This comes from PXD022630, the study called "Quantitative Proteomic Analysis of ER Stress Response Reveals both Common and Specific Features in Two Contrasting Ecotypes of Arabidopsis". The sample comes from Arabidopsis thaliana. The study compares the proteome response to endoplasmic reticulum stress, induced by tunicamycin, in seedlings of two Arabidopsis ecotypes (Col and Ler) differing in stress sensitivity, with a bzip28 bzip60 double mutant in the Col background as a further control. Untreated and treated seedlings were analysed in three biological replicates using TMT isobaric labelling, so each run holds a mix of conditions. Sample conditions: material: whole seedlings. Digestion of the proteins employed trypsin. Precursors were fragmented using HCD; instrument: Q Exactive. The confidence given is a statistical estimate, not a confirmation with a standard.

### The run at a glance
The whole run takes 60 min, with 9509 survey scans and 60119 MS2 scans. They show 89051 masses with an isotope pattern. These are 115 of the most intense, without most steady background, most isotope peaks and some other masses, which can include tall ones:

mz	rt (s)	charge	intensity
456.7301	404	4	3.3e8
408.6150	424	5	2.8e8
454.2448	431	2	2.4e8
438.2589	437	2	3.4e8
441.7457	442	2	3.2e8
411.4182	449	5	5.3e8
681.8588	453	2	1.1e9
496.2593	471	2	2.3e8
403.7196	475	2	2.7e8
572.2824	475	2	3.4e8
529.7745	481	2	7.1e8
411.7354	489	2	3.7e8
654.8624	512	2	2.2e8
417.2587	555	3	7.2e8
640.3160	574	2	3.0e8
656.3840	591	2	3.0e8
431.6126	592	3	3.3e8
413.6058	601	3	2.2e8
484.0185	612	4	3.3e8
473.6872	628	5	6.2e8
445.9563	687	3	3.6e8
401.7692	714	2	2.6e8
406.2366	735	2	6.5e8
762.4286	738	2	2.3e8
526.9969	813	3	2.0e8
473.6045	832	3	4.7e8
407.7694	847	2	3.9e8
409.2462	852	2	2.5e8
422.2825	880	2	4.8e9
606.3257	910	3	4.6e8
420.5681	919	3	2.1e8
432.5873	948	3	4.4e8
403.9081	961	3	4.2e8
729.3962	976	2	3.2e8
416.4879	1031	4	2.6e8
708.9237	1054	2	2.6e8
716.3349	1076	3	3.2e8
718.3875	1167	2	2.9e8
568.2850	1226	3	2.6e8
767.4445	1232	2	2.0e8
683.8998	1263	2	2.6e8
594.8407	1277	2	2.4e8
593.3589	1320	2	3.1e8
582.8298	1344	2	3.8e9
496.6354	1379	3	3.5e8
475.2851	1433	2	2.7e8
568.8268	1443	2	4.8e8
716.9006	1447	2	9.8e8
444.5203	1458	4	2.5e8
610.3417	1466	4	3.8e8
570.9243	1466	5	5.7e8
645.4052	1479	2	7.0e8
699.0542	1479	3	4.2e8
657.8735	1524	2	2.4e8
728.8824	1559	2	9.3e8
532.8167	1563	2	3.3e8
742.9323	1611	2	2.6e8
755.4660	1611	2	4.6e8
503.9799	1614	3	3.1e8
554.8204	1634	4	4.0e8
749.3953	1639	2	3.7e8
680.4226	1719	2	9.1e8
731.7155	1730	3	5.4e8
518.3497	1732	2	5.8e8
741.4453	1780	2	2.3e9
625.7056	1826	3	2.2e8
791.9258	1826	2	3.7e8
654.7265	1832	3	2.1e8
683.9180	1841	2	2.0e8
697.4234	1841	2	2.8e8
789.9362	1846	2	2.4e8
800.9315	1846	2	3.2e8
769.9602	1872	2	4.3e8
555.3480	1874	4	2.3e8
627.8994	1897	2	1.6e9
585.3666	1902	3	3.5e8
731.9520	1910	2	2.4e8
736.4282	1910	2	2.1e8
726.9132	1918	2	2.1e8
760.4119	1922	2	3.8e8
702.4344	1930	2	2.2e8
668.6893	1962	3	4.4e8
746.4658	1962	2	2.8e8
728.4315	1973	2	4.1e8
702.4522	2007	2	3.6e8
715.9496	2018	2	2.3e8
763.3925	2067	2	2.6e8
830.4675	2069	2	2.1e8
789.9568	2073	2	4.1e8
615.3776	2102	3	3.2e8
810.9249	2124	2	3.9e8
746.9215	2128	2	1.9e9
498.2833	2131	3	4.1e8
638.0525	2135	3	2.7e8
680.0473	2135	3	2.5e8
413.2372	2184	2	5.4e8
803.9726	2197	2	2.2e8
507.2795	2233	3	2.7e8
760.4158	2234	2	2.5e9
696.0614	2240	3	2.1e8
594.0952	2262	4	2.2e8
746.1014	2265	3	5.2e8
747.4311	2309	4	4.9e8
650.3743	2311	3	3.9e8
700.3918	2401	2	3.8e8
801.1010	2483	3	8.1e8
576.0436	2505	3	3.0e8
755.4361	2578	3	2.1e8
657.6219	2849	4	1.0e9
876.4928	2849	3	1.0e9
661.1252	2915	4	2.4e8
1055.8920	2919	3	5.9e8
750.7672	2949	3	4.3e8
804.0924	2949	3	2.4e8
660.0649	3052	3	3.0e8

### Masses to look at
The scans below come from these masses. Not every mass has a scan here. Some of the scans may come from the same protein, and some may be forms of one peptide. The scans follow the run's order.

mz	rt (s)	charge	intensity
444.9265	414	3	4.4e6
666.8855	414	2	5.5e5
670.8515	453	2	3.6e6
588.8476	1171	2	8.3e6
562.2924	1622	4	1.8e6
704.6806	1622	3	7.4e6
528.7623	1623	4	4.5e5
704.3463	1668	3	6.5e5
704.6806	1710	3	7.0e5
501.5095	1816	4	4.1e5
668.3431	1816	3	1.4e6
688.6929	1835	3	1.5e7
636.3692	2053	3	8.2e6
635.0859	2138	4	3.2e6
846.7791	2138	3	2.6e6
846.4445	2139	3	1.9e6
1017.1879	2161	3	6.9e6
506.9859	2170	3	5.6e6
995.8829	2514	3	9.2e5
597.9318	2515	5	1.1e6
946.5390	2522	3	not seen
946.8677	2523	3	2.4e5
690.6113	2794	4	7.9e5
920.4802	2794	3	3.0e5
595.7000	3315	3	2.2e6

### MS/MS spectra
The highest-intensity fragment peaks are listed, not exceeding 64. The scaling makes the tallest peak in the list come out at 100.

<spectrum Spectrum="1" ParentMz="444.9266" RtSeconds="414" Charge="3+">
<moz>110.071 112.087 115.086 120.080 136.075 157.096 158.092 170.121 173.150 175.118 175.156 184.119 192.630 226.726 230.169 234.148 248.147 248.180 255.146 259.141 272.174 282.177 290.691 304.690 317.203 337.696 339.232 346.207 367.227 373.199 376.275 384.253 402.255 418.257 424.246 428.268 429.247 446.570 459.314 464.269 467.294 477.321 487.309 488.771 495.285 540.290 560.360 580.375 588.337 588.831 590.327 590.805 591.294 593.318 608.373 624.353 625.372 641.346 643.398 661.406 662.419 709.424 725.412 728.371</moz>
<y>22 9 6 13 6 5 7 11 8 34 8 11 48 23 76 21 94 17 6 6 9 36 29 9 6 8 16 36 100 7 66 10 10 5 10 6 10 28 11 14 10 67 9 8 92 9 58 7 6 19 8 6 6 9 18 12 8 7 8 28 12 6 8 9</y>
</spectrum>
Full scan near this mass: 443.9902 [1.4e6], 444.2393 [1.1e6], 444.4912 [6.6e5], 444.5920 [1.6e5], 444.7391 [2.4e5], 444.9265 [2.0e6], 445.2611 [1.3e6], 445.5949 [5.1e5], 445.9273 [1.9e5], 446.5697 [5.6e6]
Peak labels:
y1+ +K[TMT6plex]	376.28
y2+ +T	477.32
y3+ +M[Oxidation]	624.35
y4+ +T	725.41
b1+ +[TMT6plex]-H	367.23
b1++	184.12
b2+ +Q	495.29
b2++	248.15
b3+ +L	608.37
b3++	304.69
b4+ +T	709.42
y2-H2O+	459.31
y3-CH4SO+	560.36
y4-CH4SO+	661.41
b4-H2O++	346.21
a1+	339.23
a2+	467.29
a3+	580.38
imm. H	110.07
tag ion	230.17
y4-CH4SO+ M+1	662.42
Sequence: [TMT6plex]-HQLTM[Oxidation]TK[TMT6plex]
Conf.: firm, 99%
Close rivals: nothing close
Source protein: Protein TOC75-3, chloroplastic (TOC75-3, Q9STE8)

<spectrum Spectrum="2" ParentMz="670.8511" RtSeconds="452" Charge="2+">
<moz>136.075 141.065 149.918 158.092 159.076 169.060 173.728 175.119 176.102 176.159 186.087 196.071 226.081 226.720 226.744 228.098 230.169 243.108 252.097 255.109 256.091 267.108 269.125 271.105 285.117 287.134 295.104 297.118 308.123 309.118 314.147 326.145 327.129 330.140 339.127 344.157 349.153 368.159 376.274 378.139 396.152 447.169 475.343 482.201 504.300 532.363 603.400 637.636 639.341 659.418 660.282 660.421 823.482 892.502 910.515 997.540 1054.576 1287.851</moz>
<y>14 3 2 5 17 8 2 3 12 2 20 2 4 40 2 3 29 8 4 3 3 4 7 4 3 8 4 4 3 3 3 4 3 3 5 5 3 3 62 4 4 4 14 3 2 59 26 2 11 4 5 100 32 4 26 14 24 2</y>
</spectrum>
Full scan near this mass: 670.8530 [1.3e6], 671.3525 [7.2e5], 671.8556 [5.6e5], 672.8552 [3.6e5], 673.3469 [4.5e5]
Peak labels:
y1+ +K[TMT6plex]	376.27
y2+ +V	475.34
y3+ +G	532.36
y4+ +A	603.40
y5+ +G	660.42
y6+ +Y	823.48
y7+ +S	910.52
y8+ +S	997.54
y9+ +G	1054.58
b2+ +TG	159.08
b3+ +Q	287.13
b4+ +G	344.16
y7-H2O+	892.50
b2-H2O+	141.07
b3-H2O+	269.13
b4-H2O+	326.15
b4-NH3+	327.13
int GQ-CO	158.09
int GQ	186.09
int GQG	243.11
int SYG	308.12
int GQGS	330.14
int YGAG	349.15
imm. Y	136.08
tag ion	230.17
Sequence: TGQGSSYGAGVK[TMT6plex]
Conf.: firm, 99%
Close rivals: nothing close
Source protein: Protein TOC75-3, chloroplastic (TOC75-3, Q9STE8)

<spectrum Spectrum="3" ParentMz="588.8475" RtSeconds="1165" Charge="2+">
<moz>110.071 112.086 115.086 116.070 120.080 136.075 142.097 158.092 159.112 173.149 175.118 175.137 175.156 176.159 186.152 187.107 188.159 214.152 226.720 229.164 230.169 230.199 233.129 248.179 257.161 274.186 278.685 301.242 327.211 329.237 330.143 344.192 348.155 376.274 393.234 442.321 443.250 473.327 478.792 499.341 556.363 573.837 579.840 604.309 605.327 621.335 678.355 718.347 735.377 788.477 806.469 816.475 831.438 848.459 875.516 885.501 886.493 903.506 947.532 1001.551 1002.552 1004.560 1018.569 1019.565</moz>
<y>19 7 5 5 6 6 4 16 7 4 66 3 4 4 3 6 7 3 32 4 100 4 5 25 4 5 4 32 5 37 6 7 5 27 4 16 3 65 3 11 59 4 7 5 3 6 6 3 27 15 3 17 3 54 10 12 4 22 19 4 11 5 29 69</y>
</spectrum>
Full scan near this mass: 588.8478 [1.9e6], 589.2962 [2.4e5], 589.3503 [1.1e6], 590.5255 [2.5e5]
Peak labels:
y1+ +R	175.12
y2+ +V	274.19
y5+ +PYS	621.34
y6+ +G	678.36
y7+ +G	735.38
y8+ +L	848.46
b1+ +[TMT6plex]-V	329.24
b2+ +L	442.32
b3+ +G	499.34
b4+ +G	556.36
b6+ +PY	816.48
b7+ +S	903.51
y1-NH3+	158.09
y2-NH3+	257.16
y3-NH3+	344.19
y5-NH3+	604.31
y7-NH3+	718.35
y8-NH3+	831.44
b7-H2O+	885.50
a1+	301.24
a6+	788.48
a7+	875.52
p-H2O++	579.84
int SV-CO	159.11
int SV	187.11
int PYS-H2O	330.14
int PYS	348.16
imm. R-NH3	112.09
imm. Y	136.08
tag ion	230.17
b7-H2O+ M+1	886.49
Sequence: [TMT6plex]-VLGGPYSVR
Conf.: firm, 99%
Close rivals: nothing close
Source protein: Protein TOC75-3, chloroplastic (TOC75-3, Q9STE8)

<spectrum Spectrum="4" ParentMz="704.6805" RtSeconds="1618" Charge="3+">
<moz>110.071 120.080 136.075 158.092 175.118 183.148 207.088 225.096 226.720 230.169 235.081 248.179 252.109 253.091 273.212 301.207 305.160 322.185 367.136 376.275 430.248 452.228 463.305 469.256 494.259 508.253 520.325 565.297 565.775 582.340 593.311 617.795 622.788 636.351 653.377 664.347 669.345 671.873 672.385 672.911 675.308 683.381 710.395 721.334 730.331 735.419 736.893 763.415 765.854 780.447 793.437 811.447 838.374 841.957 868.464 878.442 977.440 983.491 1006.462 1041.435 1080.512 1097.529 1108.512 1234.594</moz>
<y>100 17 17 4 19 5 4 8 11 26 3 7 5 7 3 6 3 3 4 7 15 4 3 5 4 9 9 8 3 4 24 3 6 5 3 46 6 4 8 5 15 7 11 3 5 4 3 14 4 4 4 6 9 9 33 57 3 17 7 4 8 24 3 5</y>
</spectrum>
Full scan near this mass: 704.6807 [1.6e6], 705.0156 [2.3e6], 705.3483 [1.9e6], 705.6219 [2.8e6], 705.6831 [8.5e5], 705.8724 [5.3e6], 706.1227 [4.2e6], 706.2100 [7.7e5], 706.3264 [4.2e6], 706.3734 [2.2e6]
Peak labels:
y1+ +R	175.12
y2+ +F	322.19
y3+ +F	469.26
y4+ +L	582.34
y5+ +A	653.38
y6+ +G	710.40
y7+ +T	811.45
y8+ +G	868.46
y9+ +N[Deamidated]	983.49
y10+ +N	1097.53
y11+ +H	1234.59
y11++	617.80
y12++ +D	675.31
b1+ +[TMT6plex]-A	301.21
b2+ +E	430.25
b3+ +Y	593.31
b4+ +A	664.35
b5+ +V	763.42
b6+ +D	878.44
b7++ +H	508.25
b9++ +NN[Deamidated]	622.79
b12++ +GTG	730.33
b13++ +A	765.85
y1-NH3+	158.09
y2-NH3+	305.16
y3-NH3+	452.23
y5-NH3+	636.35
y7-H2O+	793.44
y10-NH3+	1080.51
b12-H2O++	721.33
a1+	273.21
a5+	735.42
int DH-CO	225.10
int HN	252.11
int DH	253.09
int DHN	367.14
imm. H	110.07
imm. F	120.08
imm. Y	136.08
tag ion	230.17
Sequence: [TMT6plex]-AEYAVDHNN[Deamidated]GTGALFFR
Conf.: firm, 99%
Close rivals: nothing close
Source protein: Protein TOC75-3, chloroplastic (TOC75-3, Q9STE8)

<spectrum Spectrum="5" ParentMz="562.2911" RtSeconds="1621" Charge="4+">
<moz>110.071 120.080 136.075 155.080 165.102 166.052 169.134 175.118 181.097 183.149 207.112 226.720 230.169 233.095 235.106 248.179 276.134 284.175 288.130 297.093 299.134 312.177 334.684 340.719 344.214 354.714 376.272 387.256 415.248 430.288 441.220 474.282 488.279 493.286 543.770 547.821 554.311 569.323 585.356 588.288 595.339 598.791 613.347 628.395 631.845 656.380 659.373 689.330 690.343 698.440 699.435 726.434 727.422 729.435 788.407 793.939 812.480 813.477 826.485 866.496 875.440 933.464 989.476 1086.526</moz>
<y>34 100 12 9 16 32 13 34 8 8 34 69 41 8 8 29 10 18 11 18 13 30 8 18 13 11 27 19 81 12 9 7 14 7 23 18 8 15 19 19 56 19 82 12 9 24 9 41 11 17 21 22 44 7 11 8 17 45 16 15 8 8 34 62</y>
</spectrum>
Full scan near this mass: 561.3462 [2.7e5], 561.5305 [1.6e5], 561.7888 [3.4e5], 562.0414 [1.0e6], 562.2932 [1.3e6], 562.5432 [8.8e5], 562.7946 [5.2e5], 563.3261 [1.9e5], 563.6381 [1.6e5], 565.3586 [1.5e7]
Peak labels:
y1+ +R	175.12
y2+ +H	312.18
y3+ +E	441.22
y4+ +F	588.29
y5+ +T	689.33
y6+ +V	788.41
y7+ +S	875.44
y9+ +GG	989.48
y10+ +P	1086.53
y10++	543.77
b2+ +[TMT6plex]-GG	344.21
b3+ +A	415.25
b5+ +PT	613.35
b6+ +L	726.43
y11-H2O++	598.79
b5-H2O+	595.34
b8-H2O+	866.50
a3+	387.26
a5+	585.36
a6+	698.44
int PG	155.08
int SF-CO	207.11
int SF	235.11
int FQ	276.13
int PGGS	299.13
imm. H	110.07
imm. F	120.08
tag ion	230.17
y5+ M+1	690.34
a6+ M+1	699.44
Sequence: [TMT6plex]-GGAPTLASFQPGGSVTFEHR selected as M+1
Conf.: good, 95%
Close rivals: nothing close
Source protein: Protein TOC75-3, chloroplastic (TOC75-3, Q9STE8)

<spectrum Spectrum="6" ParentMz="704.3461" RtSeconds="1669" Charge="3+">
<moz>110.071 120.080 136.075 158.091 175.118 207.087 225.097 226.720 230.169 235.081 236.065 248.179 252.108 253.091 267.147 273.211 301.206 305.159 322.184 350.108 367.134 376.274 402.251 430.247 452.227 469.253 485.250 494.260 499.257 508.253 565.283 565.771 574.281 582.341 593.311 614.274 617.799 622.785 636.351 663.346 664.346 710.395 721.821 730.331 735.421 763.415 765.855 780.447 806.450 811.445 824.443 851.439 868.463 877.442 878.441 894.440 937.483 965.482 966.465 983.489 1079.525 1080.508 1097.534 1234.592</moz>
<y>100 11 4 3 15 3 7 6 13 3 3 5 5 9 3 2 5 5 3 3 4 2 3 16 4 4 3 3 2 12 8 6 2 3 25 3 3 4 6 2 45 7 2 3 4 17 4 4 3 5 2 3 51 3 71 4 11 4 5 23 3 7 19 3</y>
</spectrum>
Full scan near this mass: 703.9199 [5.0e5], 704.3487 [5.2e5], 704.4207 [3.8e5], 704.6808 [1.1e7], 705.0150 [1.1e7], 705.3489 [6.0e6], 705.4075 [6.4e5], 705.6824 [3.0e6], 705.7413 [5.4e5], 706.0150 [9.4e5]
Relative to scan 4, the neutral mass is about 1.00 Da lighter. The peaks in common include that scan's b7++, y1+, y2+, y3+, y4+, y6+, y7+ and y8+.
Peak labels:
y1+ +R	175.12
y2+ +F	322.18
y3+ +F	469.25
y4+ +L	582.34
y6+ +GA	710.40
y7+ +T	811.45
y8+ +G	868.46
b1+ +[TMT6plex]-A	301.21
b2+ +E	430.25
b3+ +Y	593.31
b4+ +A	664.35
b5+ +V	763.42
b6+ +D	878.44
b7++ +H	508.25
y1-NH3+	158.09
y2-NH3+	305.16
y3-NH3+	452.23
y5-NH3+	636.35
y8-NH3+	851.44
y9-NH3+	965.48
y10-NH3+	1079.53
a1+	273.21
a2+	402.25
a5+	735.42
int DH-CO	225.10
int HN	252.11
int DH	253.09
int DHN	367.13
imm. H	110.07
imm. F	120.08
imm. Y	136.08
tag ion	230.17
Sequence: [TMT6plex]-AEYAVDHNNGTGALFFR
Conf.: good, 90%
Close rivals: nothing close
Source protein: Protein TOC75-3, chloroplastic (TOC75-3, Q9STE8)

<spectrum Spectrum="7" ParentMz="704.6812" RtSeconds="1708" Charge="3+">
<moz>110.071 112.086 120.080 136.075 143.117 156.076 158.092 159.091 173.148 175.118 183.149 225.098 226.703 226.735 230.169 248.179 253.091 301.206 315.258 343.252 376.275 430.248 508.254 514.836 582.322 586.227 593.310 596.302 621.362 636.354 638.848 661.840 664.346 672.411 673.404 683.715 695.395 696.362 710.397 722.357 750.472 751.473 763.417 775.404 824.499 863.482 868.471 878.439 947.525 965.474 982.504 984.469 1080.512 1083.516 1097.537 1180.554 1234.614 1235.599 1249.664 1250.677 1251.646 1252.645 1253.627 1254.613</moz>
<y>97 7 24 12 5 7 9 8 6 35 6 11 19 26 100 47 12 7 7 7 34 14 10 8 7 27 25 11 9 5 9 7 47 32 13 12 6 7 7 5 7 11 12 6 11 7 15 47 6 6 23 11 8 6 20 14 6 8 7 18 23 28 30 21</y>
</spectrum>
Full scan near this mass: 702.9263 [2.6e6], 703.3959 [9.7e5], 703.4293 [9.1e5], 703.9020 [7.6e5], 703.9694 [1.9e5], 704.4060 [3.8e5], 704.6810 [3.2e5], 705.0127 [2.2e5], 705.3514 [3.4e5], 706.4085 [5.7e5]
The same precursor as scan 4, but 2 min later. A modification may sit on another residue here, which would move the fragments between the two sites. The peaks in common include scan 4's b4+, b5+, b6+, b7++, y1+, y6+, y8+ and y10+.
Peak labels:
y1+ +R	175.12
y6+	710.40
y8+ +GT	868.47
y9+ +N	982.50
y10+ +N[Deamidated]	1097.54
b1+ +[TMT6plex]-A	301.21
b2+ +E	430.25
b3+ +Y	593.31
b4+ +A	664.35
b5+ +V	763.42
b6+ +D	878.44
b7++ +H	508.25
y1-NH3+	158.09
y5-NH3+	636.35
y9-NH3+	965.47
y10-NH3+	1080.51
imm. H	110.07
imm. R-NH3	112.09
imm. F	120.08
imm. Y	136.08
tag ion	230.17
Sequence: [TMT6plex]-AEYAVDHN[Deamidated]NGTGALFFR
Conf.: good, 95%
Close rivals: [TMT6plex]-AEYAVDHNN[Deamidated]GTGALFFR - speculative, 5%
These differ only in where the modification sits.
Source protein: Protein TOC75-3, chloroplastic (TOC75-3, Q9STE8)

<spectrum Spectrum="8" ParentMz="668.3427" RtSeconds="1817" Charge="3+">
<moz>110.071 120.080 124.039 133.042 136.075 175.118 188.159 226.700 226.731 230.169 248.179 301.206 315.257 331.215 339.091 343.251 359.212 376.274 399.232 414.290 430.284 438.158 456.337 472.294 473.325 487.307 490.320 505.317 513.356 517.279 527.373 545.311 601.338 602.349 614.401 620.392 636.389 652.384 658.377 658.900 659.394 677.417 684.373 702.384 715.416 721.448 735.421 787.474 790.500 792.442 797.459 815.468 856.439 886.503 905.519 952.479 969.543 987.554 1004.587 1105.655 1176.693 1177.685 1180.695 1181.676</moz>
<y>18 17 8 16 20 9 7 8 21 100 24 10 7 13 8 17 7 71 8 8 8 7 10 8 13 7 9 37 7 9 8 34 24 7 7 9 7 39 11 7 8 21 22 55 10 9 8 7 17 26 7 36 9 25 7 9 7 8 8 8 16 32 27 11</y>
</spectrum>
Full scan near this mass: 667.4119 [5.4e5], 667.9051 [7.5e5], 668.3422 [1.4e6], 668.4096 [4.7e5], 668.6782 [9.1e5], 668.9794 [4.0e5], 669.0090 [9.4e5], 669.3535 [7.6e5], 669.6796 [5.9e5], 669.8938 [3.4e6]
Peak labels:
y1+ +K[TMT6plex]	376.27
y2+ +E	505.32
y3+ +F	652.38
y5+ +GM[Oxidation]	856.44
b1+ +[TMT6plex]-E	359.21
b2+ +L	472.29
b3+ +E	601.34
b4+ +T	702.38
b5+ +L	815.47
b6+ +A	886.50
b7+ +T	987.55
y2-H2O+	487.31
y4-CH4SO+	735.42
y5-CH4SO+	792.44
y6-CH4SO+	952.48
b4-H2O+	684.37
b5-H2O+	797.46
b7-H2O+	969.54
a1+	331.22
a5+	787.47
imm. F	120.08
imm. C(cam)	133.04
tag ion	230.17
b3+ M+1	602.35
Sequence: [TMT6plex]-ELETLATC[Carbamidomethyl]GM[Oxidation]FEK[TMT6plex]
Conf.: firm, 99%
Close rivals: nothing close
Source protein: Protein TOC75-3, chloroplastic (TOC75-3, Q9STE8)

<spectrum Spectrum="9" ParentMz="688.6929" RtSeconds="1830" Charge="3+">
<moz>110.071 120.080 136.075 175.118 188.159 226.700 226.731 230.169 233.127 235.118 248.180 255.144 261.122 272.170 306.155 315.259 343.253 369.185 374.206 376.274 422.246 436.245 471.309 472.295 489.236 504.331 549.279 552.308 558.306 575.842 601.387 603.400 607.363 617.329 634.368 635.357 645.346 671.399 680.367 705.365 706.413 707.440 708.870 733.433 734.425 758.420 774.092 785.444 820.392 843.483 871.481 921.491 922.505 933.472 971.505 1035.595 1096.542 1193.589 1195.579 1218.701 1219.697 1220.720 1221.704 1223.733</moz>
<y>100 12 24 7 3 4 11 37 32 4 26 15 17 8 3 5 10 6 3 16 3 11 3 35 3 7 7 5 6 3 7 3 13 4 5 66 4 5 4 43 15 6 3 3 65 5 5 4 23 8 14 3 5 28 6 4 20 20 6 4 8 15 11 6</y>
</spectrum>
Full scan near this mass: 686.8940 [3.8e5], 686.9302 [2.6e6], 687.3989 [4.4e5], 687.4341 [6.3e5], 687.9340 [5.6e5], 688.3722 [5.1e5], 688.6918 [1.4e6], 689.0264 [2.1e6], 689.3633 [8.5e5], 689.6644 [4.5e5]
Peak labels:
y1+ +R	175.12
y2+ +P	272.17
y4+ +YN	549.28
y6+ +GV	705.37
y7+ +D	820.39
y8+ +L	933.47
y9+ +Y	1096.54
y10+ +P	1193.59
b1+ +[TMT6plex]-L	343.25
b2+ +E	472.30
b3+ +Y	635.36
b4+ +V	734.43
b5+ +H	871.48
b5++	436.25
b10++	708.87
y2-NH3+	255.14
y3-NH3+	369.19
a1+	315.26
a3+	607.36
a5+	843.48
int PY-CO	233.13
int HP	235.12
int PY	261.12
int PYL	374.21
int PYLD	489.24
imm. H	110.07
imm. Y	136.08
tag ion	230.17
Sequence: [TMT6plex]-LEYVHPYLDGVYNPR
Conf.: firm, 99%
Close rivals: nothing close
Source protein: Protein TOC75-3, chloroplastic (TOC75-3, Q9STE8)

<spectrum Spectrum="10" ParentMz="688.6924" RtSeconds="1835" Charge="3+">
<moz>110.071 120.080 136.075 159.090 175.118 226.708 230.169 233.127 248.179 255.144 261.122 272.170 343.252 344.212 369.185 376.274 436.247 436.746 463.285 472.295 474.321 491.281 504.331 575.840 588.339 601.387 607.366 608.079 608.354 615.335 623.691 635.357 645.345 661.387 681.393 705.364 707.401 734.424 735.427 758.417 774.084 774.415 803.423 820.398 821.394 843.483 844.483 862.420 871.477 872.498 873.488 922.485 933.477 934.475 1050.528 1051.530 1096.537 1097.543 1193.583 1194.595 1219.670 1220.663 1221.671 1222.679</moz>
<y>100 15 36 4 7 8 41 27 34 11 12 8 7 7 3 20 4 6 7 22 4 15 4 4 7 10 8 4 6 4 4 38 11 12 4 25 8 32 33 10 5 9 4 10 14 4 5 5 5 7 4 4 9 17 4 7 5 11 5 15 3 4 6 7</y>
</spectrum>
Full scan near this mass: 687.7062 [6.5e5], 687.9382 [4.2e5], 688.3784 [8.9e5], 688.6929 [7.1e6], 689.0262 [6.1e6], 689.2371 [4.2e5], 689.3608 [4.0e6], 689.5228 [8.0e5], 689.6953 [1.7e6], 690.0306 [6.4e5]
Same precursor as scan 9 and at about the same time. The peaks in common include that scan's b5++, y1+, y2+, y6+, y7+, y8+, y9+ and y10+.
Peak labels:
y1+ +R	175.12
y2+ +P	272.17
y6+	705.36
y7+ +D	820.40
y8+ +L	933.48
y9+ +Y	1096.54
y10+ +P	1193.58
b1+ +[TMT6plex]-L	343.25
b2+ +E	472.30
b3+ +Y	635.36
b4+ +V	734.42
b5+ +H	871.48
b5++	436.25
y2-NH3+	255.14
y3-NH3+	369.19
a3+	607.37
a5+	843.48
int PY-CO	233.13
int PY	261.12
imm. H	110.07
imm. Y	136.08
tag ion	230.17
Sequence: [TMT6plex]-LEYVHPYLDGVYNPR
Conf.: firm, 99%
Close rivals: nothing close
Source protein: Protein TOC75-3, chloroplastic (TOC75-3, Q9STE8)

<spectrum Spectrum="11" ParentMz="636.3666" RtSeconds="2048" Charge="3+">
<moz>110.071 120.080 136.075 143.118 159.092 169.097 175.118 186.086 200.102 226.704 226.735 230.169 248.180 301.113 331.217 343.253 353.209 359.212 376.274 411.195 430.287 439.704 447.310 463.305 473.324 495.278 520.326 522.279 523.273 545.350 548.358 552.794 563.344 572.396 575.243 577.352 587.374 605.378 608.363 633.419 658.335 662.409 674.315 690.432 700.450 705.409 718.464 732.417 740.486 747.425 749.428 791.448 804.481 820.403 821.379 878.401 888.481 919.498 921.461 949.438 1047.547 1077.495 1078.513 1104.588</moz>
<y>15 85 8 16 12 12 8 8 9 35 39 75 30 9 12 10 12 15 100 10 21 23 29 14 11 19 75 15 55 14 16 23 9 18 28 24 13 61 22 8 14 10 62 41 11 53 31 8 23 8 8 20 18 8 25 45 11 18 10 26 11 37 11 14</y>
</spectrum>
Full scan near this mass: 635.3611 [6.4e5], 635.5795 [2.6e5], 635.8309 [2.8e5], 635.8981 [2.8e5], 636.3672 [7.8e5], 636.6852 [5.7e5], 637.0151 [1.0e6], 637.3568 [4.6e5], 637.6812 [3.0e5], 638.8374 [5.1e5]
Peak labels:
y1+ +K[TMT6plex]	376.27
y2+ +S	463.31
y3+ +G	520.33
y4+ +I	633.42
y5+ +G	690.43
b1+ +[TMT6plex]-T	331.22
b2+ +V	430.29
b3+ +F	577.35
b4+ +Q	705.41
b5+ +V	804.48
b6+ +D	919.50
b7+ +Q	1047.55
b8+ +G	1104.59
int DQG	301.11
imm. F	120.08
tag ion	230.17
Sequence: [TMT6plex]-TVFQVDQGLGIGSK[TMT6plex]
Conf.: firm, 99%
Close rivals: nothing close
Source protein: Protein TOC75-3, chloroplastic (TOC75-3, Q9STE8)
Apparently also in the isolation window: [TMT6plex]-DDDVFGAQIIGTAK[TMT6plex] (3+, m/z 636.68): y2+ 447.31, y3+ 548.36, b3+ 575.24, y4+ 605.38, b4+ 674.32, y5+ 718.46, b5+ 821.38, b6+ 878.40, b7+ 949.44, b8+ 1077.50

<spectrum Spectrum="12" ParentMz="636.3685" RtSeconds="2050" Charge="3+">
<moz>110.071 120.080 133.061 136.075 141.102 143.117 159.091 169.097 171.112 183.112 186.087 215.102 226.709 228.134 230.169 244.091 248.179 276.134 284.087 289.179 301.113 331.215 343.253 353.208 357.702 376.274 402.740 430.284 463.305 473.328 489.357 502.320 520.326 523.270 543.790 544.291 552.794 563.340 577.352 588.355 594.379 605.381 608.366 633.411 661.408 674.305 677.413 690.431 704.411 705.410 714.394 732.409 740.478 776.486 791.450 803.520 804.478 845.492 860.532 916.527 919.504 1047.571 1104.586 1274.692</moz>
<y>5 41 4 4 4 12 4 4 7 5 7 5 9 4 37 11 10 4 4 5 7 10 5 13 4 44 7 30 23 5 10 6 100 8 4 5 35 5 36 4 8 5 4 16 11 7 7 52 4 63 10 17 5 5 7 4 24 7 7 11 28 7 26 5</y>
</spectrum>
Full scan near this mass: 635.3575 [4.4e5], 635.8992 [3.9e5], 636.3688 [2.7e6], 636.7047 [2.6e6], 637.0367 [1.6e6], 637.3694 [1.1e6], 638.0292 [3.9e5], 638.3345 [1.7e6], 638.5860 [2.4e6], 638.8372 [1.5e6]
The same precursor as scan 11 and at about the same time. Recurring here: scan 11's b5+, b6+, b8+, y1+, y2+, y3+, y4+ and y5+.
Peak labels:
y1+ +K[TMT6plex]	376.27
y2+ +S	463.31
y3+ +G	520.33
y4+ +I	633.41
y5+ +G	690.43
y6+ +L	803.52
y7+ +G	860.53
b1+ +[TMT6plex]-T	331.22
b2+ +V	430.28
b3+ +F	577.35
b4+ +Q	705.41
b5+ +V	804.48
b6+ +D	919.50
b7+ +Q	1047.57
b8+ +G	1104.59
b10+ +LG	1274.69
y3-H2O+	502.32
a4+	677.41
a5+	776.49
int GL-CO	143.12
int GL	171.11
int QG	186.09
int VD	215.10
int QV	228.13
int DQ	244.09
int FQ	276.13
int DQG	301.11
imm. F	120.08
tag ion	230.17
Sequence: [TMT6plex]-TVFQVDQGLGIGSK[TMT6plex]
Conf.: firm, 99%
Close rivals: nothing close
Source protein: Protein TOC75-3, chloroplastic (TOC75-3, Q9STE8)

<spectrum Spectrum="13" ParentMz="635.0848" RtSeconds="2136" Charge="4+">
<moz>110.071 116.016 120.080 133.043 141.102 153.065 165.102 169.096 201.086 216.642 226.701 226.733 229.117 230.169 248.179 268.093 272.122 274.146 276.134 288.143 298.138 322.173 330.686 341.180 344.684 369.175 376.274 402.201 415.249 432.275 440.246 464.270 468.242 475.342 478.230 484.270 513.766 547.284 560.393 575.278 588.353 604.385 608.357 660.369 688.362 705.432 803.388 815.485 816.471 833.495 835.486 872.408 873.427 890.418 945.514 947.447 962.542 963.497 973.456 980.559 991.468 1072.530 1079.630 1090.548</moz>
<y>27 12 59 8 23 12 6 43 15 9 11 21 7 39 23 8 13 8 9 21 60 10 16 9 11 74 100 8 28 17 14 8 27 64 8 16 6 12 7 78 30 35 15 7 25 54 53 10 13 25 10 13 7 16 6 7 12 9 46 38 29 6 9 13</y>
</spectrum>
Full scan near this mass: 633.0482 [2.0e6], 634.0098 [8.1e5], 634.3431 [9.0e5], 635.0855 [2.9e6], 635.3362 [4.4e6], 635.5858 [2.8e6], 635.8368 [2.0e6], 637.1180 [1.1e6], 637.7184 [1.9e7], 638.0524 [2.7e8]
Peak labels:
y1+ +K[TMT6plex]	376.27
y2+ +V	475.34
y3+ +E	604.39
y4+ +T	705.43
y5+ +Q	833.50
y6+ +F	980.56
y7+ +V	1079.63
b2+ +[TMT6plex]-AN	415.25
b3+ +C[Carbamidomethyl]	575.28
b4+ +I	688.36
b5+ +D	803.39
b6+ +S	890.42
b7+ +T	991.47
y5-H2O+	815.49
y5-NH3+	816.47
y6-H2O+	962.54
b6-H2O+	872.41
b7-H2O+	973.46
b8-H2O+	1072.53
a3+	547.28
a4+	660.37
int PA-CO	141.10
int PA	169.10
int AE	201.09
int ID	229.12
int AEA	272.12
int FQ	276.13
int PAE	298.14
int PAEA	369.18
int PAEAV	468.24
imm. F	120.08
imm. C(cam)	133.04
tag ion	230.17
Sequence: [TMT6plex]-ANC[Carbamidomethyl]IDSTVPAEAVFQTEVK[TMT6plex]
Conf.: firm, 99%
Close rivals: nothing close
Source protein: rRNA 2'-O-methyltransferase fibrillarin 2 (FIB2, Q94AH9)

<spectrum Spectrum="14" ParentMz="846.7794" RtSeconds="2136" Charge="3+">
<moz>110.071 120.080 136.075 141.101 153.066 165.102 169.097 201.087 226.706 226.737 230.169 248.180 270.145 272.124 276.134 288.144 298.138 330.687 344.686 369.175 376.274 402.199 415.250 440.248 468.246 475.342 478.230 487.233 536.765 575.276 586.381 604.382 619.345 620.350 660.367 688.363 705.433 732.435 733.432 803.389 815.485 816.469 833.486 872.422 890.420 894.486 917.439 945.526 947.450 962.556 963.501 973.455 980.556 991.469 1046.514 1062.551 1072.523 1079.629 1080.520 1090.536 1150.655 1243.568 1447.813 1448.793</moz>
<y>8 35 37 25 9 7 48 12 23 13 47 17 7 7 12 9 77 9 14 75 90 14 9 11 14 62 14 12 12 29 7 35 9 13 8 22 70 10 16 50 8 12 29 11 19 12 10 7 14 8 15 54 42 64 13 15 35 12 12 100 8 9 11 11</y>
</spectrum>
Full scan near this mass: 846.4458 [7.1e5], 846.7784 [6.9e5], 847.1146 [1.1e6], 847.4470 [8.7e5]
Peak labels:
y1+ +K[TMT6plex]	376.27
y2+ +V	475.34
y3+ +E	604.38
y4+ +T	705.43
y5+ +Q	833.49
y6+ +F	980.56
y7+ +V	1079.63
y8+ +A	1150.66
b2+ +[TMT6plex]-AN	415.25
b3+ +C[Carbamidomethyl]	575.28
b4+ +I	688.36
b5+ +D	803.39
b6+ +S	890.42
b7+ +T	991.47
b8+ +V	1090.54
y3-H2O+	586.38
y5-H2O+	815.49
y5-NH3+	816.47
y6-H2O+	962.56
b7-H2O+	973.46
b8-H2O+	1072.52
a4+	660.37
a8+	1062.55
int PA-CO	141.10
int PA	169.10
int AE	201.09
int AEA	272.12
int FQ	276.13
int PAE	298.14
int PAEA	369.18
int PAEAV	468.25
imm. F	120.08
tag ion	230.17
Sequence: [TMT6plex]-ANC[Carbamidomethyl]IDSTVPAEAVFQTEVK[TMT6plex] selected as M+1
Conf.: firm, 99%
Close rivals: nothing close
Source protein: rRNA 2'-O-methyltransferase fibrillarin 2 (FIB2, Q94AH9)

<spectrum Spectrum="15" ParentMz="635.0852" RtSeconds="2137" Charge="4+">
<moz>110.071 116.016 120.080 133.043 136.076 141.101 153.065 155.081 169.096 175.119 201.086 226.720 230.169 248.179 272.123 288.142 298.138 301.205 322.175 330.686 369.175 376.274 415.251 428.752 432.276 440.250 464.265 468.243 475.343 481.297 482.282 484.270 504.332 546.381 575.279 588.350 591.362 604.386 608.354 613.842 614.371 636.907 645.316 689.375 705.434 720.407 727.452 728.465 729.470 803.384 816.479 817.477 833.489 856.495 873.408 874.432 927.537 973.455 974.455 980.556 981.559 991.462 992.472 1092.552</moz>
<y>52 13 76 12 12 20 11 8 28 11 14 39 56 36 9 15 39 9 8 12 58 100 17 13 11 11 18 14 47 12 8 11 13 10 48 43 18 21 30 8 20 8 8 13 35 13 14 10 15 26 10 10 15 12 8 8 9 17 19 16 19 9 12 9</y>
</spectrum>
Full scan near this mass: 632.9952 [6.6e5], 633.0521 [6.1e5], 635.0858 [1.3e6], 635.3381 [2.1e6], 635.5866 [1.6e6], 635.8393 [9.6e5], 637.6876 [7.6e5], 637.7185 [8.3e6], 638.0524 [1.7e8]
Same precursor as scan 13 and at about the same time. The peaks in common include that scan's b5+, b7+, y1+, y2+, y3+, y4+, y5+ and y6+.
Peak labels:
y1+ +K[TMT6plex]	376.27
y2+ +V	475.34
y3+ +E	604.39
y4+ +T	705.43
y5+ +Q	833.49
y6+ +F	980.56
b1+ +[TMT6plex]-A	301.21
b2+ +N	415.25
b3+ +C[Carbamidomethyl]	575.28
b5+ +ID	803.38
b7+ +ST	991.46
b7-H2O+	973.46
int AEA	272.12
int PAE	298.14
int PAEA	369.18
int PAEAV	468.24
imm. F	120.08
imm. C(cam)	133.04
tag ion	230.17
b7-H2O+ M+1	974.46
y6+ M+1	981.56
Sequence: [TMT6plex]-ANC[Carbamidomethyl]IDSTVPAEAVFQTEVK[TMT6plex]
Conf.: firm, 99%
Close rivals: nothing close
Source protein: rRNA 2'-O-methyltransferase fibrillarin 2 (FIB2, Q94AH9)

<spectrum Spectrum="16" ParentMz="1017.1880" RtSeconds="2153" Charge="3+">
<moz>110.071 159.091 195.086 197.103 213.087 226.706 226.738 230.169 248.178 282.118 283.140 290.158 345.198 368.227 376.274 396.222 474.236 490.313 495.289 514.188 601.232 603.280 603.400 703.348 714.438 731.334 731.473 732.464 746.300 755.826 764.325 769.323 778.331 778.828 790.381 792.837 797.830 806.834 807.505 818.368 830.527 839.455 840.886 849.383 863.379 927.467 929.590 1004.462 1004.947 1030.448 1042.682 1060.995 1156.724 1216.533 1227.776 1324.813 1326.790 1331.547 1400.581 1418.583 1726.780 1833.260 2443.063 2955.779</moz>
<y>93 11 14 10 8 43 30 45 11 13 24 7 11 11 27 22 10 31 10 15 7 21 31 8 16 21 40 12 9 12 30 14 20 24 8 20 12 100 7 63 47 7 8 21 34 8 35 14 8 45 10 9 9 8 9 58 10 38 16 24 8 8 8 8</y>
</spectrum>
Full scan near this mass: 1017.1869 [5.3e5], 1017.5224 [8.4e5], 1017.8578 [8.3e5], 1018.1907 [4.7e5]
Peak labels:
y1+ +K[TMT6plex]	376.27
y2+ +N	490.31
y3+ +L	603.40
y4+ +Q	731.47
y5+ +V	830.53
y6+ +V	929.59
y7+ +I	1042.68
y8+ +N	1156.72
y9+ +A	1227.78
y10+ +P	1324.81
b1+ +[TMT6plex]-D	345.20
b2+ +E	474.24
b3+ +E	603.28
b4+ +Q	731.33
b5+ +S	818.37
b7+ +PD	1030.45
b8+ +W	1216.53
b9+ +D	1331.55
b10+ +S	1418.58
b11++ +H	778.33
b12++ +G	806.83
b13++ +L	863.38
b16++ +PAN	1004.46
b17++ +I	1061.00
y4-NH3+	714.44
b10-H2O+	1400.58
b11-H2O++	769.32
b12-H2O++	797.83
a4+	703.35
a5+	790.38
int HG	195.09
int PD	213.09
int SHG	282.12
int PAN	283.14
int LPAN	396.22
int PANIV	495.29
int PDWD	514.19
int PDWDS	601.23
imm. H	110.07
imm. W	159.09
tag ion	230.17
y4+ M+1	732.46
b11++ M+1	778.83
b16++ M+1	1004.95
Sequence: [TMT6plex]-DEEQSPDWDSHGLPANIVVQLNK[TMT6plex]
Conf.: firm, 99%
Close rivals: nothing close
Source protein: Protein TOC75-3, chloroplastic (TOC75-3, Q9STE8)

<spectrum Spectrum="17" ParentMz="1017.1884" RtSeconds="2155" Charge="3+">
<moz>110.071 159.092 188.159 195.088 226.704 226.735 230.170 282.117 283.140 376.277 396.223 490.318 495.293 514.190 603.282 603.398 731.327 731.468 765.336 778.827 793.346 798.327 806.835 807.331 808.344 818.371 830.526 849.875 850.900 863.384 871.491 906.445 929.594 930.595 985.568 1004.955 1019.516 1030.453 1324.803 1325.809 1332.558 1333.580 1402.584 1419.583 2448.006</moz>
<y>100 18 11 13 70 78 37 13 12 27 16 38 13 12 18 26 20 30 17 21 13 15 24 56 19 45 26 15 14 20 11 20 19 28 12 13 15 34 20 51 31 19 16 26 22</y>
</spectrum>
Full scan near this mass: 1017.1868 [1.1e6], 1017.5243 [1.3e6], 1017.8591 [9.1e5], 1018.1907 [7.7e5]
Same precursor as scan 16 and at about the same time. Recurring here: that scan's b13++, y1+, y2+, y3+, y4+, y5+, y6+ and y10+.
Peak labels:
y1+ +K[TMT6plex]	376.28
y2+ +N	490.32
y3+ +L	603.40
y4+ +Q	731.47
y5+ +V	830.53
y6+ +V	929.59
y10+	1324.80
b3+ +[TMT6plex]-DEE	603.28
b4+ +Q	731.33
b5+ +S	818.37
b7+ +PD	1030.45
b12++	806.84
b13++ +L	863.38
b12-NH3++	798.33
int HG	195.09
int SHG	282.12
int PAN	283.14
int LPAN	396.22
int PANIV	495.29
int PDWD	514.19
imm. H	110.07
imm. W	159.09
tag ion	230.17
Sequence: [TMT6plex]-DEEQSPDWDSHGLPANIVVQLNK[TMT6plex]
Conf.: firm, 99%
Close rivals: nothing close
Source protein: Protein TOC75-3, chloroplastic (TOC75-3, Q9STE8)

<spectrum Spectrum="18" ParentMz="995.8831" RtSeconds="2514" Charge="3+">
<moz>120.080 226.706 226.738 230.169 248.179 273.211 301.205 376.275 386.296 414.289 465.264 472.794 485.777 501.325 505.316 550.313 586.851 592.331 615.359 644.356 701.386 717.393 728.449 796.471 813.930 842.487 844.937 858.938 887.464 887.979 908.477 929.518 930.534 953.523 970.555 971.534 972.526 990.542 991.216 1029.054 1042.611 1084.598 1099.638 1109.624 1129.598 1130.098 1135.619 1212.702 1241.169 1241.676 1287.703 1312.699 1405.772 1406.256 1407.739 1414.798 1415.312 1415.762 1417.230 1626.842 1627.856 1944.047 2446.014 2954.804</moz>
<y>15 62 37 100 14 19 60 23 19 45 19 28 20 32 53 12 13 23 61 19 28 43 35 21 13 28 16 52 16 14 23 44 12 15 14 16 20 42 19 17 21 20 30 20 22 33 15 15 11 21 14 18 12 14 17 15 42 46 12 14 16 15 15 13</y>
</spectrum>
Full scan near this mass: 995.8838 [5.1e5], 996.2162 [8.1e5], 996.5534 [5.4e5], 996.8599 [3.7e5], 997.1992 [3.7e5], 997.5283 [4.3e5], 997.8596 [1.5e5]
Peak labels:
y1+ +K[TMT6plex]	376.28
y2+ +E	505.32
y4+ +PD	717.39
y6+ +PR	970.56
y6++	485.78
y7+ +N	1084.60
y8++ +V	592.33
y9+ +E	1312.70
y12+ +SNI	1626.84
y12++	813.93
y13++ +F	887.46
y15+ +GL	1944.05
y15++	972.53
y16++ +L	1029.05
y18++ +NS	1129.60
b1+ +[TMT6plex]-A	301.21
b2+ +L	414.29
b3+ +S	501.33
b4+ +N	615.36
b5+ +I	728.45
b6+ +N	842.49
b7+ +S	929.52
b8+ +L	1042.61
b9+ +G	1099.64
b10+ +L	1212.70
b21++	1241.17
y6-NH3+	953.52
a1+	273.21
a2+	386.30
imm. F	120.08
tag ion	230.17
y13++ M+1	887.98
b7+ M+1	930.53
y18++ M+1	1130.10
b21++ M+1	1241.68
y12+ M+1	1627.86
Sequence: [TMT6plex]-ALSNINSLGLFSNIEVNPRPDEK[TMT6plex]
Conf.: firm, 99%
Close rivals: nothing close
Source protein: Protein TOC75-3, chloroplastic (TOC75-3, Q9STE8)

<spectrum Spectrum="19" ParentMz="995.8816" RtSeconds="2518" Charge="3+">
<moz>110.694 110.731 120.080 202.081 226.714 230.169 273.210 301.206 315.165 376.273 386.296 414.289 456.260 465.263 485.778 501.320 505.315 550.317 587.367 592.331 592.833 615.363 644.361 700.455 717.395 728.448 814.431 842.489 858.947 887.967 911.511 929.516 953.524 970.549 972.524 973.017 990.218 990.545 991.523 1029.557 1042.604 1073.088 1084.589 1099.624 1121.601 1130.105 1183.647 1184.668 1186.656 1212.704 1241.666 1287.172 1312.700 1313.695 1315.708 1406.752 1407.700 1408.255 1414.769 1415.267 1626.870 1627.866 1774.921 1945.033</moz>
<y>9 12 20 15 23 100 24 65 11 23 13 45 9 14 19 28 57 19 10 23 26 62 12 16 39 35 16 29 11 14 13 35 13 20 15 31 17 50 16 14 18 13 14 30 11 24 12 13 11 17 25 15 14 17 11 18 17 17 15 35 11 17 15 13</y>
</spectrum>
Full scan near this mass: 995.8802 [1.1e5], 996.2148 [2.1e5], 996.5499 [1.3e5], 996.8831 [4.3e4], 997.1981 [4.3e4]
Same precursor as scan 18 and at about the same time. Recurring here: that scan's y4+, y6+, y6++, y7+, y8++, y9+, y12+ and y15++.
Peak labels:
y1+ +K[TMT6plex]	376.27
y2+ +E	505.32
y4+ +PD	717.40
y6+ +PR	970.55
y6++	485.78
y7+ +N	1084.59
y8+ +V	1183.65
y8++	592.33
y9+ +E	1312.70
y12+ +SNI	1626.87
y15++ +GLF	972.52
b1+ +[TMT6plex]-A	301.21
b2+ +L	414.29
b3+ +S	501.32
b4+ +N	615.36
b5+ +I	728.45
b6+ +N	842.49
b7+ +S	929.52
b8+ +L	1042.60
b9+ +G	1099.62
b10+ +L	1212.70
y6-NH3+	953.52
b7-H2O+	911.51
a1+	273.21
a2+	386.30
a4+	587.37
a5+	700.46
int SN	202.08
int LSN	315.17
imm. F	120.08
tag ion	230.17
y8++ M+1	592.83
y15++ M+1	973.02
y8+ M+1	1184.67
y9+ M+1	1313.70
y12+ M+1	1627.87
Sequence: [TMT6plex]-ALSNINSLGLFSNIEVNPRPDEK[TMT6plex]
Conf.: firm, 99%
Close rivals: nothing close
Source protein: Protein TOC75-3, chloroplastic (TOC75-3, Q9STE8)

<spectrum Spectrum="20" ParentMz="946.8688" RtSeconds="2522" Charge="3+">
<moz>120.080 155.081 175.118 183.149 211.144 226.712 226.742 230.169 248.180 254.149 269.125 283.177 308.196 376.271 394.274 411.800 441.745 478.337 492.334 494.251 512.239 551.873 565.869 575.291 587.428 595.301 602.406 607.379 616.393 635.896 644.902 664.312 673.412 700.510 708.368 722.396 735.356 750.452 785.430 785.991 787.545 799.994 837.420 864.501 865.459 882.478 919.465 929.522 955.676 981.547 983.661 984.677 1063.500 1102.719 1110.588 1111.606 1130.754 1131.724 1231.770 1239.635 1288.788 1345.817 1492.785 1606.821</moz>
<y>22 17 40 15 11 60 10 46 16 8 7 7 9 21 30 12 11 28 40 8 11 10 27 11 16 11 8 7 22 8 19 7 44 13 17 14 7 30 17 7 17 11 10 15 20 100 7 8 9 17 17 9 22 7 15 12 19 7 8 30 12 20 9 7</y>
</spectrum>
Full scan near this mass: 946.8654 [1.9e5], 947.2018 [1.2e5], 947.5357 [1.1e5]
Peak labels:
y1+ +R	175.12
y4+ +WVD	575.29
y6+ +PI	785.43
y7+ +P	882.48
y7++	441.75
y8+ +V	981.55
y9+ +E	1110.59
y10+ +E	1239.64
y13+ +PGV	1492.79
y15+ +GG	1606.82
b1+ +[TMT6plex]-K[TMT6plex]	587.43
b2+ +L	700.51
b3+ +S	787.55
b3++	394.27
b5+ +PV	983.66
b5++	492.33
b6++ +F	565.87
b7+ +T	1231.77
b7++	616.39
b8+ +G	1288.79
b8++	644.90
b9+ +G	1345.82
b9++	673.41
b11++ +PG	750.45
b12++ +V	799.99
b13++ +E	864.50
y7-NH3+	865.46
y17-NH3++	919.47
b7-H2O++	607.38
b8-H2O++	635.90
a5+	955.68
int GP	155.08
int PI-CO	183.15
int PI	211.14
int PGV	254.15
int GGPG	269.13
int PPI	308.20
int PGVEE	512.24
int PPIWVD	708.37
imm. F	120.08
tag ion	230.17
b5+ M+1	984.68
y9+ M+1	1111.61
Sequence: [TMT6plex]-K[TMT6plex]LSPVFTGGPGVEEVPPIWVDR selected as M+1
Conf.: firm, 99%
Close rivals: nothing close
Source protein: Protein TOC75-3, chloroplastic (TOC75-3, Q9STE8)

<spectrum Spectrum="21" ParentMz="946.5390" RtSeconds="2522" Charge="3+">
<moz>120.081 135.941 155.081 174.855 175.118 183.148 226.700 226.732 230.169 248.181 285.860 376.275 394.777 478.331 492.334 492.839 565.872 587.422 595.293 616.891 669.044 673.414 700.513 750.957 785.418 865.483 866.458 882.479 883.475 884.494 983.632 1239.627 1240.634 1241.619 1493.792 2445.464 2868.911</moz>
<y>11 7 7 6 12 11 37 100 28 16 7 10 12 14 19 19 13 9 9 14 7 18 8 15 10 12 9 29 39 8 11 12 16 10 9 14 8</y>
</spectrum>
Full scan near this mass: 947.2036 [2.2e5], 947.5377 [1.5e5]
Peak labels:
y1+ +R	175.12
y6+	785.42
y7+ +P	882.48
y10+ +EEV	1239.63
b1+ +[TMT6plex]-K[TMT6plex]	587.42
b2+ +L	700.51
b5++ +SPV	492.33
b6++ +F	565.87
b9++ +TGG	673.41
imm. F	120.08
tag ion	230.17
b5++ M+1	492.84
y10+ M+1	1240.63
y10+ M+2	1241.62
Sequence: [TMT6plex]-K[TMT6plex]LSPVFTGGPGVEEVPPIWVDR
Conf.: good, 90%
Close rivals: nothing close
Source protein: Protein TOC75-3, chloroplastic (TOC75-3, Q9STE8)

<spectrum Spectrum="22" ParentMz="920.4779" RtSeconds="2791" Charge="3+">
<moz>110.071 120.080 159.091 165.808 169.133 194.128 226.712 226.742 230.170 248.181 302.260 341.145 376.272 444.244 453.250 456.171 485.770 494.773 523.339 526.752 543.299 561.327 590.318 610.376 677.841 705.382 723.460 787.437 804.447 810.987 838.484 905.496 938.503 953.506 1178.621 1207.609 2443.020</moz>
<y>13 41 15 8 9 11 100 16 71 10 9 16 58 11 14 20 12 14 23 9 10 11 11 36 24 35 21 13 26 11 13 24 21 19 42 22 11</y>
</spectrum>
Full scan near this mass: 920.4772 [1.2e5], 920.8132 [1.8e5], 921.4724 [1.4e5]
Peak labels:
y1+ +K[TMT6plex]	376.27
y2+ +F	523.34
y3+ +S	610.38
y4+ +L	723.46
y5+ +D	838.48
y6+ +D	953.51
y8+ +PQ	1178.62
b3+ +[TMT6plex]-SLM	561.33
b5+ +GS	705.38
b6+ +V	804.45
b7+ +T	905.50
b10+ +TSN	1207.61
int PQD	341.15
int LNPQ	453.25
int PQDD	456.17
imm. F	120.08
tag ion	230.17
Sequence: [TMT6plex]-SLMGSVTTSNFLNPQDDLSFK[TMT6plex]
Conf.: firm, 99%
Close rivals: nothing close
Source protein: Protein TOC75-3, chloroplastic (TOC75-3, Q9STE8)

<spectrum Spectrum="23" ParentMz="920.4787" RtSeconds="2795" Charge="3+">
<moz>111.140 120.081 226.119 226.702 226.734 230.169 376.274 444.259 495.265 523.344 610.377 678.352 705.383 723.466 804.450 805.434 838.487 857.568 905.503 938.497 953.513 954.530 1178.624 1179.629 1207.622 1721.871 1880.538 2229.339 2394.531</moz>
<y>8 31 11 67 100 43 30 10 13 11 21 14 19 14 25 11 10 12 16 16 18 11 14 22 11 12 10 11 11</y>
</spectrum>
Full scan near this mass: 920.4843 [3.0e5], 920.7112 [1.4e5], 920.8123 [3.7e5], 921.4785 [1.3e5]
The same precursor as scan 22 and at about the same time. Shared peaks include scan 22's b10+, y1+, y2+, y3+, y4+, y5+, y6+ and y8+.
Peak labels:
y1+ +K[TMT6plex]	376.27
y2+ +F	523.34
y3+ +S	610.38
y4+ +L	723.47
y5+ +D	838.49
y6+ +D	953.51
y8+ +PQ	1178.62
b5+	705.38
b6+ +V	804.45
b7+ +T	905.50
b10+ +TSN	1207.62
a10+	1179.63
imm. F	120.08
tag ion	230.17
y6+ M+1	954.53
Sequence: [TMT6plex]-SLMGSVTTSNFLNPQDDLSFK[TMT6plex]
Conf.: firm, 99%
Close rivals: nothing close
Source protein: Protein TOC75-3, chloroplastic (TOC75-3, Q9STE8)

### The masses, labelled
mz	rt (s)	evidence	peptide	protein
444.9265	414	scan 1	[TMT6plex]-HQLTM[Oxidation]TK[TMT6plex]	TOC75-3
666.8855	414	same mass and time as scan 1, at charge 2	[TMT6plex]-HQLTM[Oxidation]TK[TMT6plex]	TOC75-3
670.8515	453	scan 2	TGQGSSYGAGVK[TMT6plex]	TOC75-3
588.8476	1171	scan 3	[TMT6plex]-VLGGPYSVR	TOC75-3
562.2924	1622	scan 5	[TMT6plex]-GGAPTLASFQPGGSVTFEHR selected as M+1	TOC75-3
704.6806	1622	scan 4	[TMT6plex]-AEYAVDHNN[Deamidated]GTGALFFR	TOC75-3
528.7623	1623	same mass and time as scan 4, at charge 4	[TMT6plex]-AEYAVDHNN[Deamidated]GTGALFFR	TOC75-3
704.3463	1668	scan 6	[TMT6plex]-AEYAVDHNNGTGALFFR	TOC75-3
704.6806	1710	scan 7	[TMT6plex]-AEYAVDHN[Deamidated]NGTGALFFR (site uncertain)	TOC75-3
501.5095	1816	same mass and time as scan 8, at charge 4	[TMT6plex]-ELETLATC[Carbamidomethyl]GM[Oxidation]FEK[TMT6plex]	TOC75-3
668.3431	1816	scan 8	[TMT6plex]-ELETLATC[Carbamidomethyl]GM[Oxidation]FEK[TMT6plex]	TOC75-3
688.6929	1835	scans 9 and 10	[TMT6plex]-LEYVHPYLDGVYNPR	TOC75-3
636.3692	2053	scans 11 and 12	[TMT6plex]-TVFQVDQGLGIGSK[TMT6plex]	TOC75-3
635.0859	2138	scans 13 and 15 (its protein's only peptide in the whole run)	[TMT6plex]-ANC[Carbamidomethyl]IDSTVPAEAVFQTEVK[TMT6plex]	FIB2 (rests on one peptide)
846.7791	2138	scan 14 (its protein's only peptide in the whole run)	[TMT6plex]-ANC[Carbamidomethyl]IDSTVPAEAVFQTEVK[TMT6plex] selected as M+1	FIB2 (rests on one peptide)
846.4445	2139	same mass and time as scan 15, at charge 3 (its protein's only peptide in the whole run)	[TMT6plex]-ANC[Carbamidomethyl]IDSTVPAEAVFQTEVK[TMT6plex]	FIB2 (rests on one peptide)
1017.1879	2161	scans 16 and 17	[TMT6plex]-DEEQSPDWDSHGLPANIVVQLNK[TMT6plex]	TOC75-3
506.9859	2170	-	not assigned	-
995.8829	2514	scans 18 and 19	[TMT6plex]-ALSNINSLGLFSNIEVNPRPDEK[TMT6plex]	TOC75-3
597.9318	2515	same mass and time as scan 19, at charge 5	[TMT6plex]-ALSNINSLGLFSNIEVNPRPDEK[TMT6plex]	TOC75-3
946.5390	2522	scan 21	[TMT6plex]-K[TMT6plex]LSPVFTGGPGVEEVPPIWVDR	TOC75-3
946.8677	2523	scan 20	[TMT6plex]-K[TMT6plex]LSPVFTGGPGVEEVPPIWVDR selected as M+1	TOC75-3
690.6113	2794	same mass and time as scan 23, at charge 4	[TMT6plex]-SLMGSVTTSNFLNPQDDLSFK[TMT6plex]	TOC75-3
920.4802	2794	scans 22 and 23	[TMT6plex]-SLMGSVTTSNFLNPQDDLSFK[TMT6plex]	TOC75-3
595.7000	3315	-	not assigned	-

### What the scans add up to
- Scans 1, 2, 3, 4, 5, 6, 7, 8, 9, 10, 11, 12, 16, 17, 18, 19, 20, 21, 22 and 23: 12 peptides of Protein TOC75-3, chloroplastic (TOC75-3, Q9STE8). These scans cover residues 141-163, 212-224, 412-434, 466-485, 493-528, 541-562, 651-664, 671-677, 716-724, 780-791 and 797-813 of its 818 residues.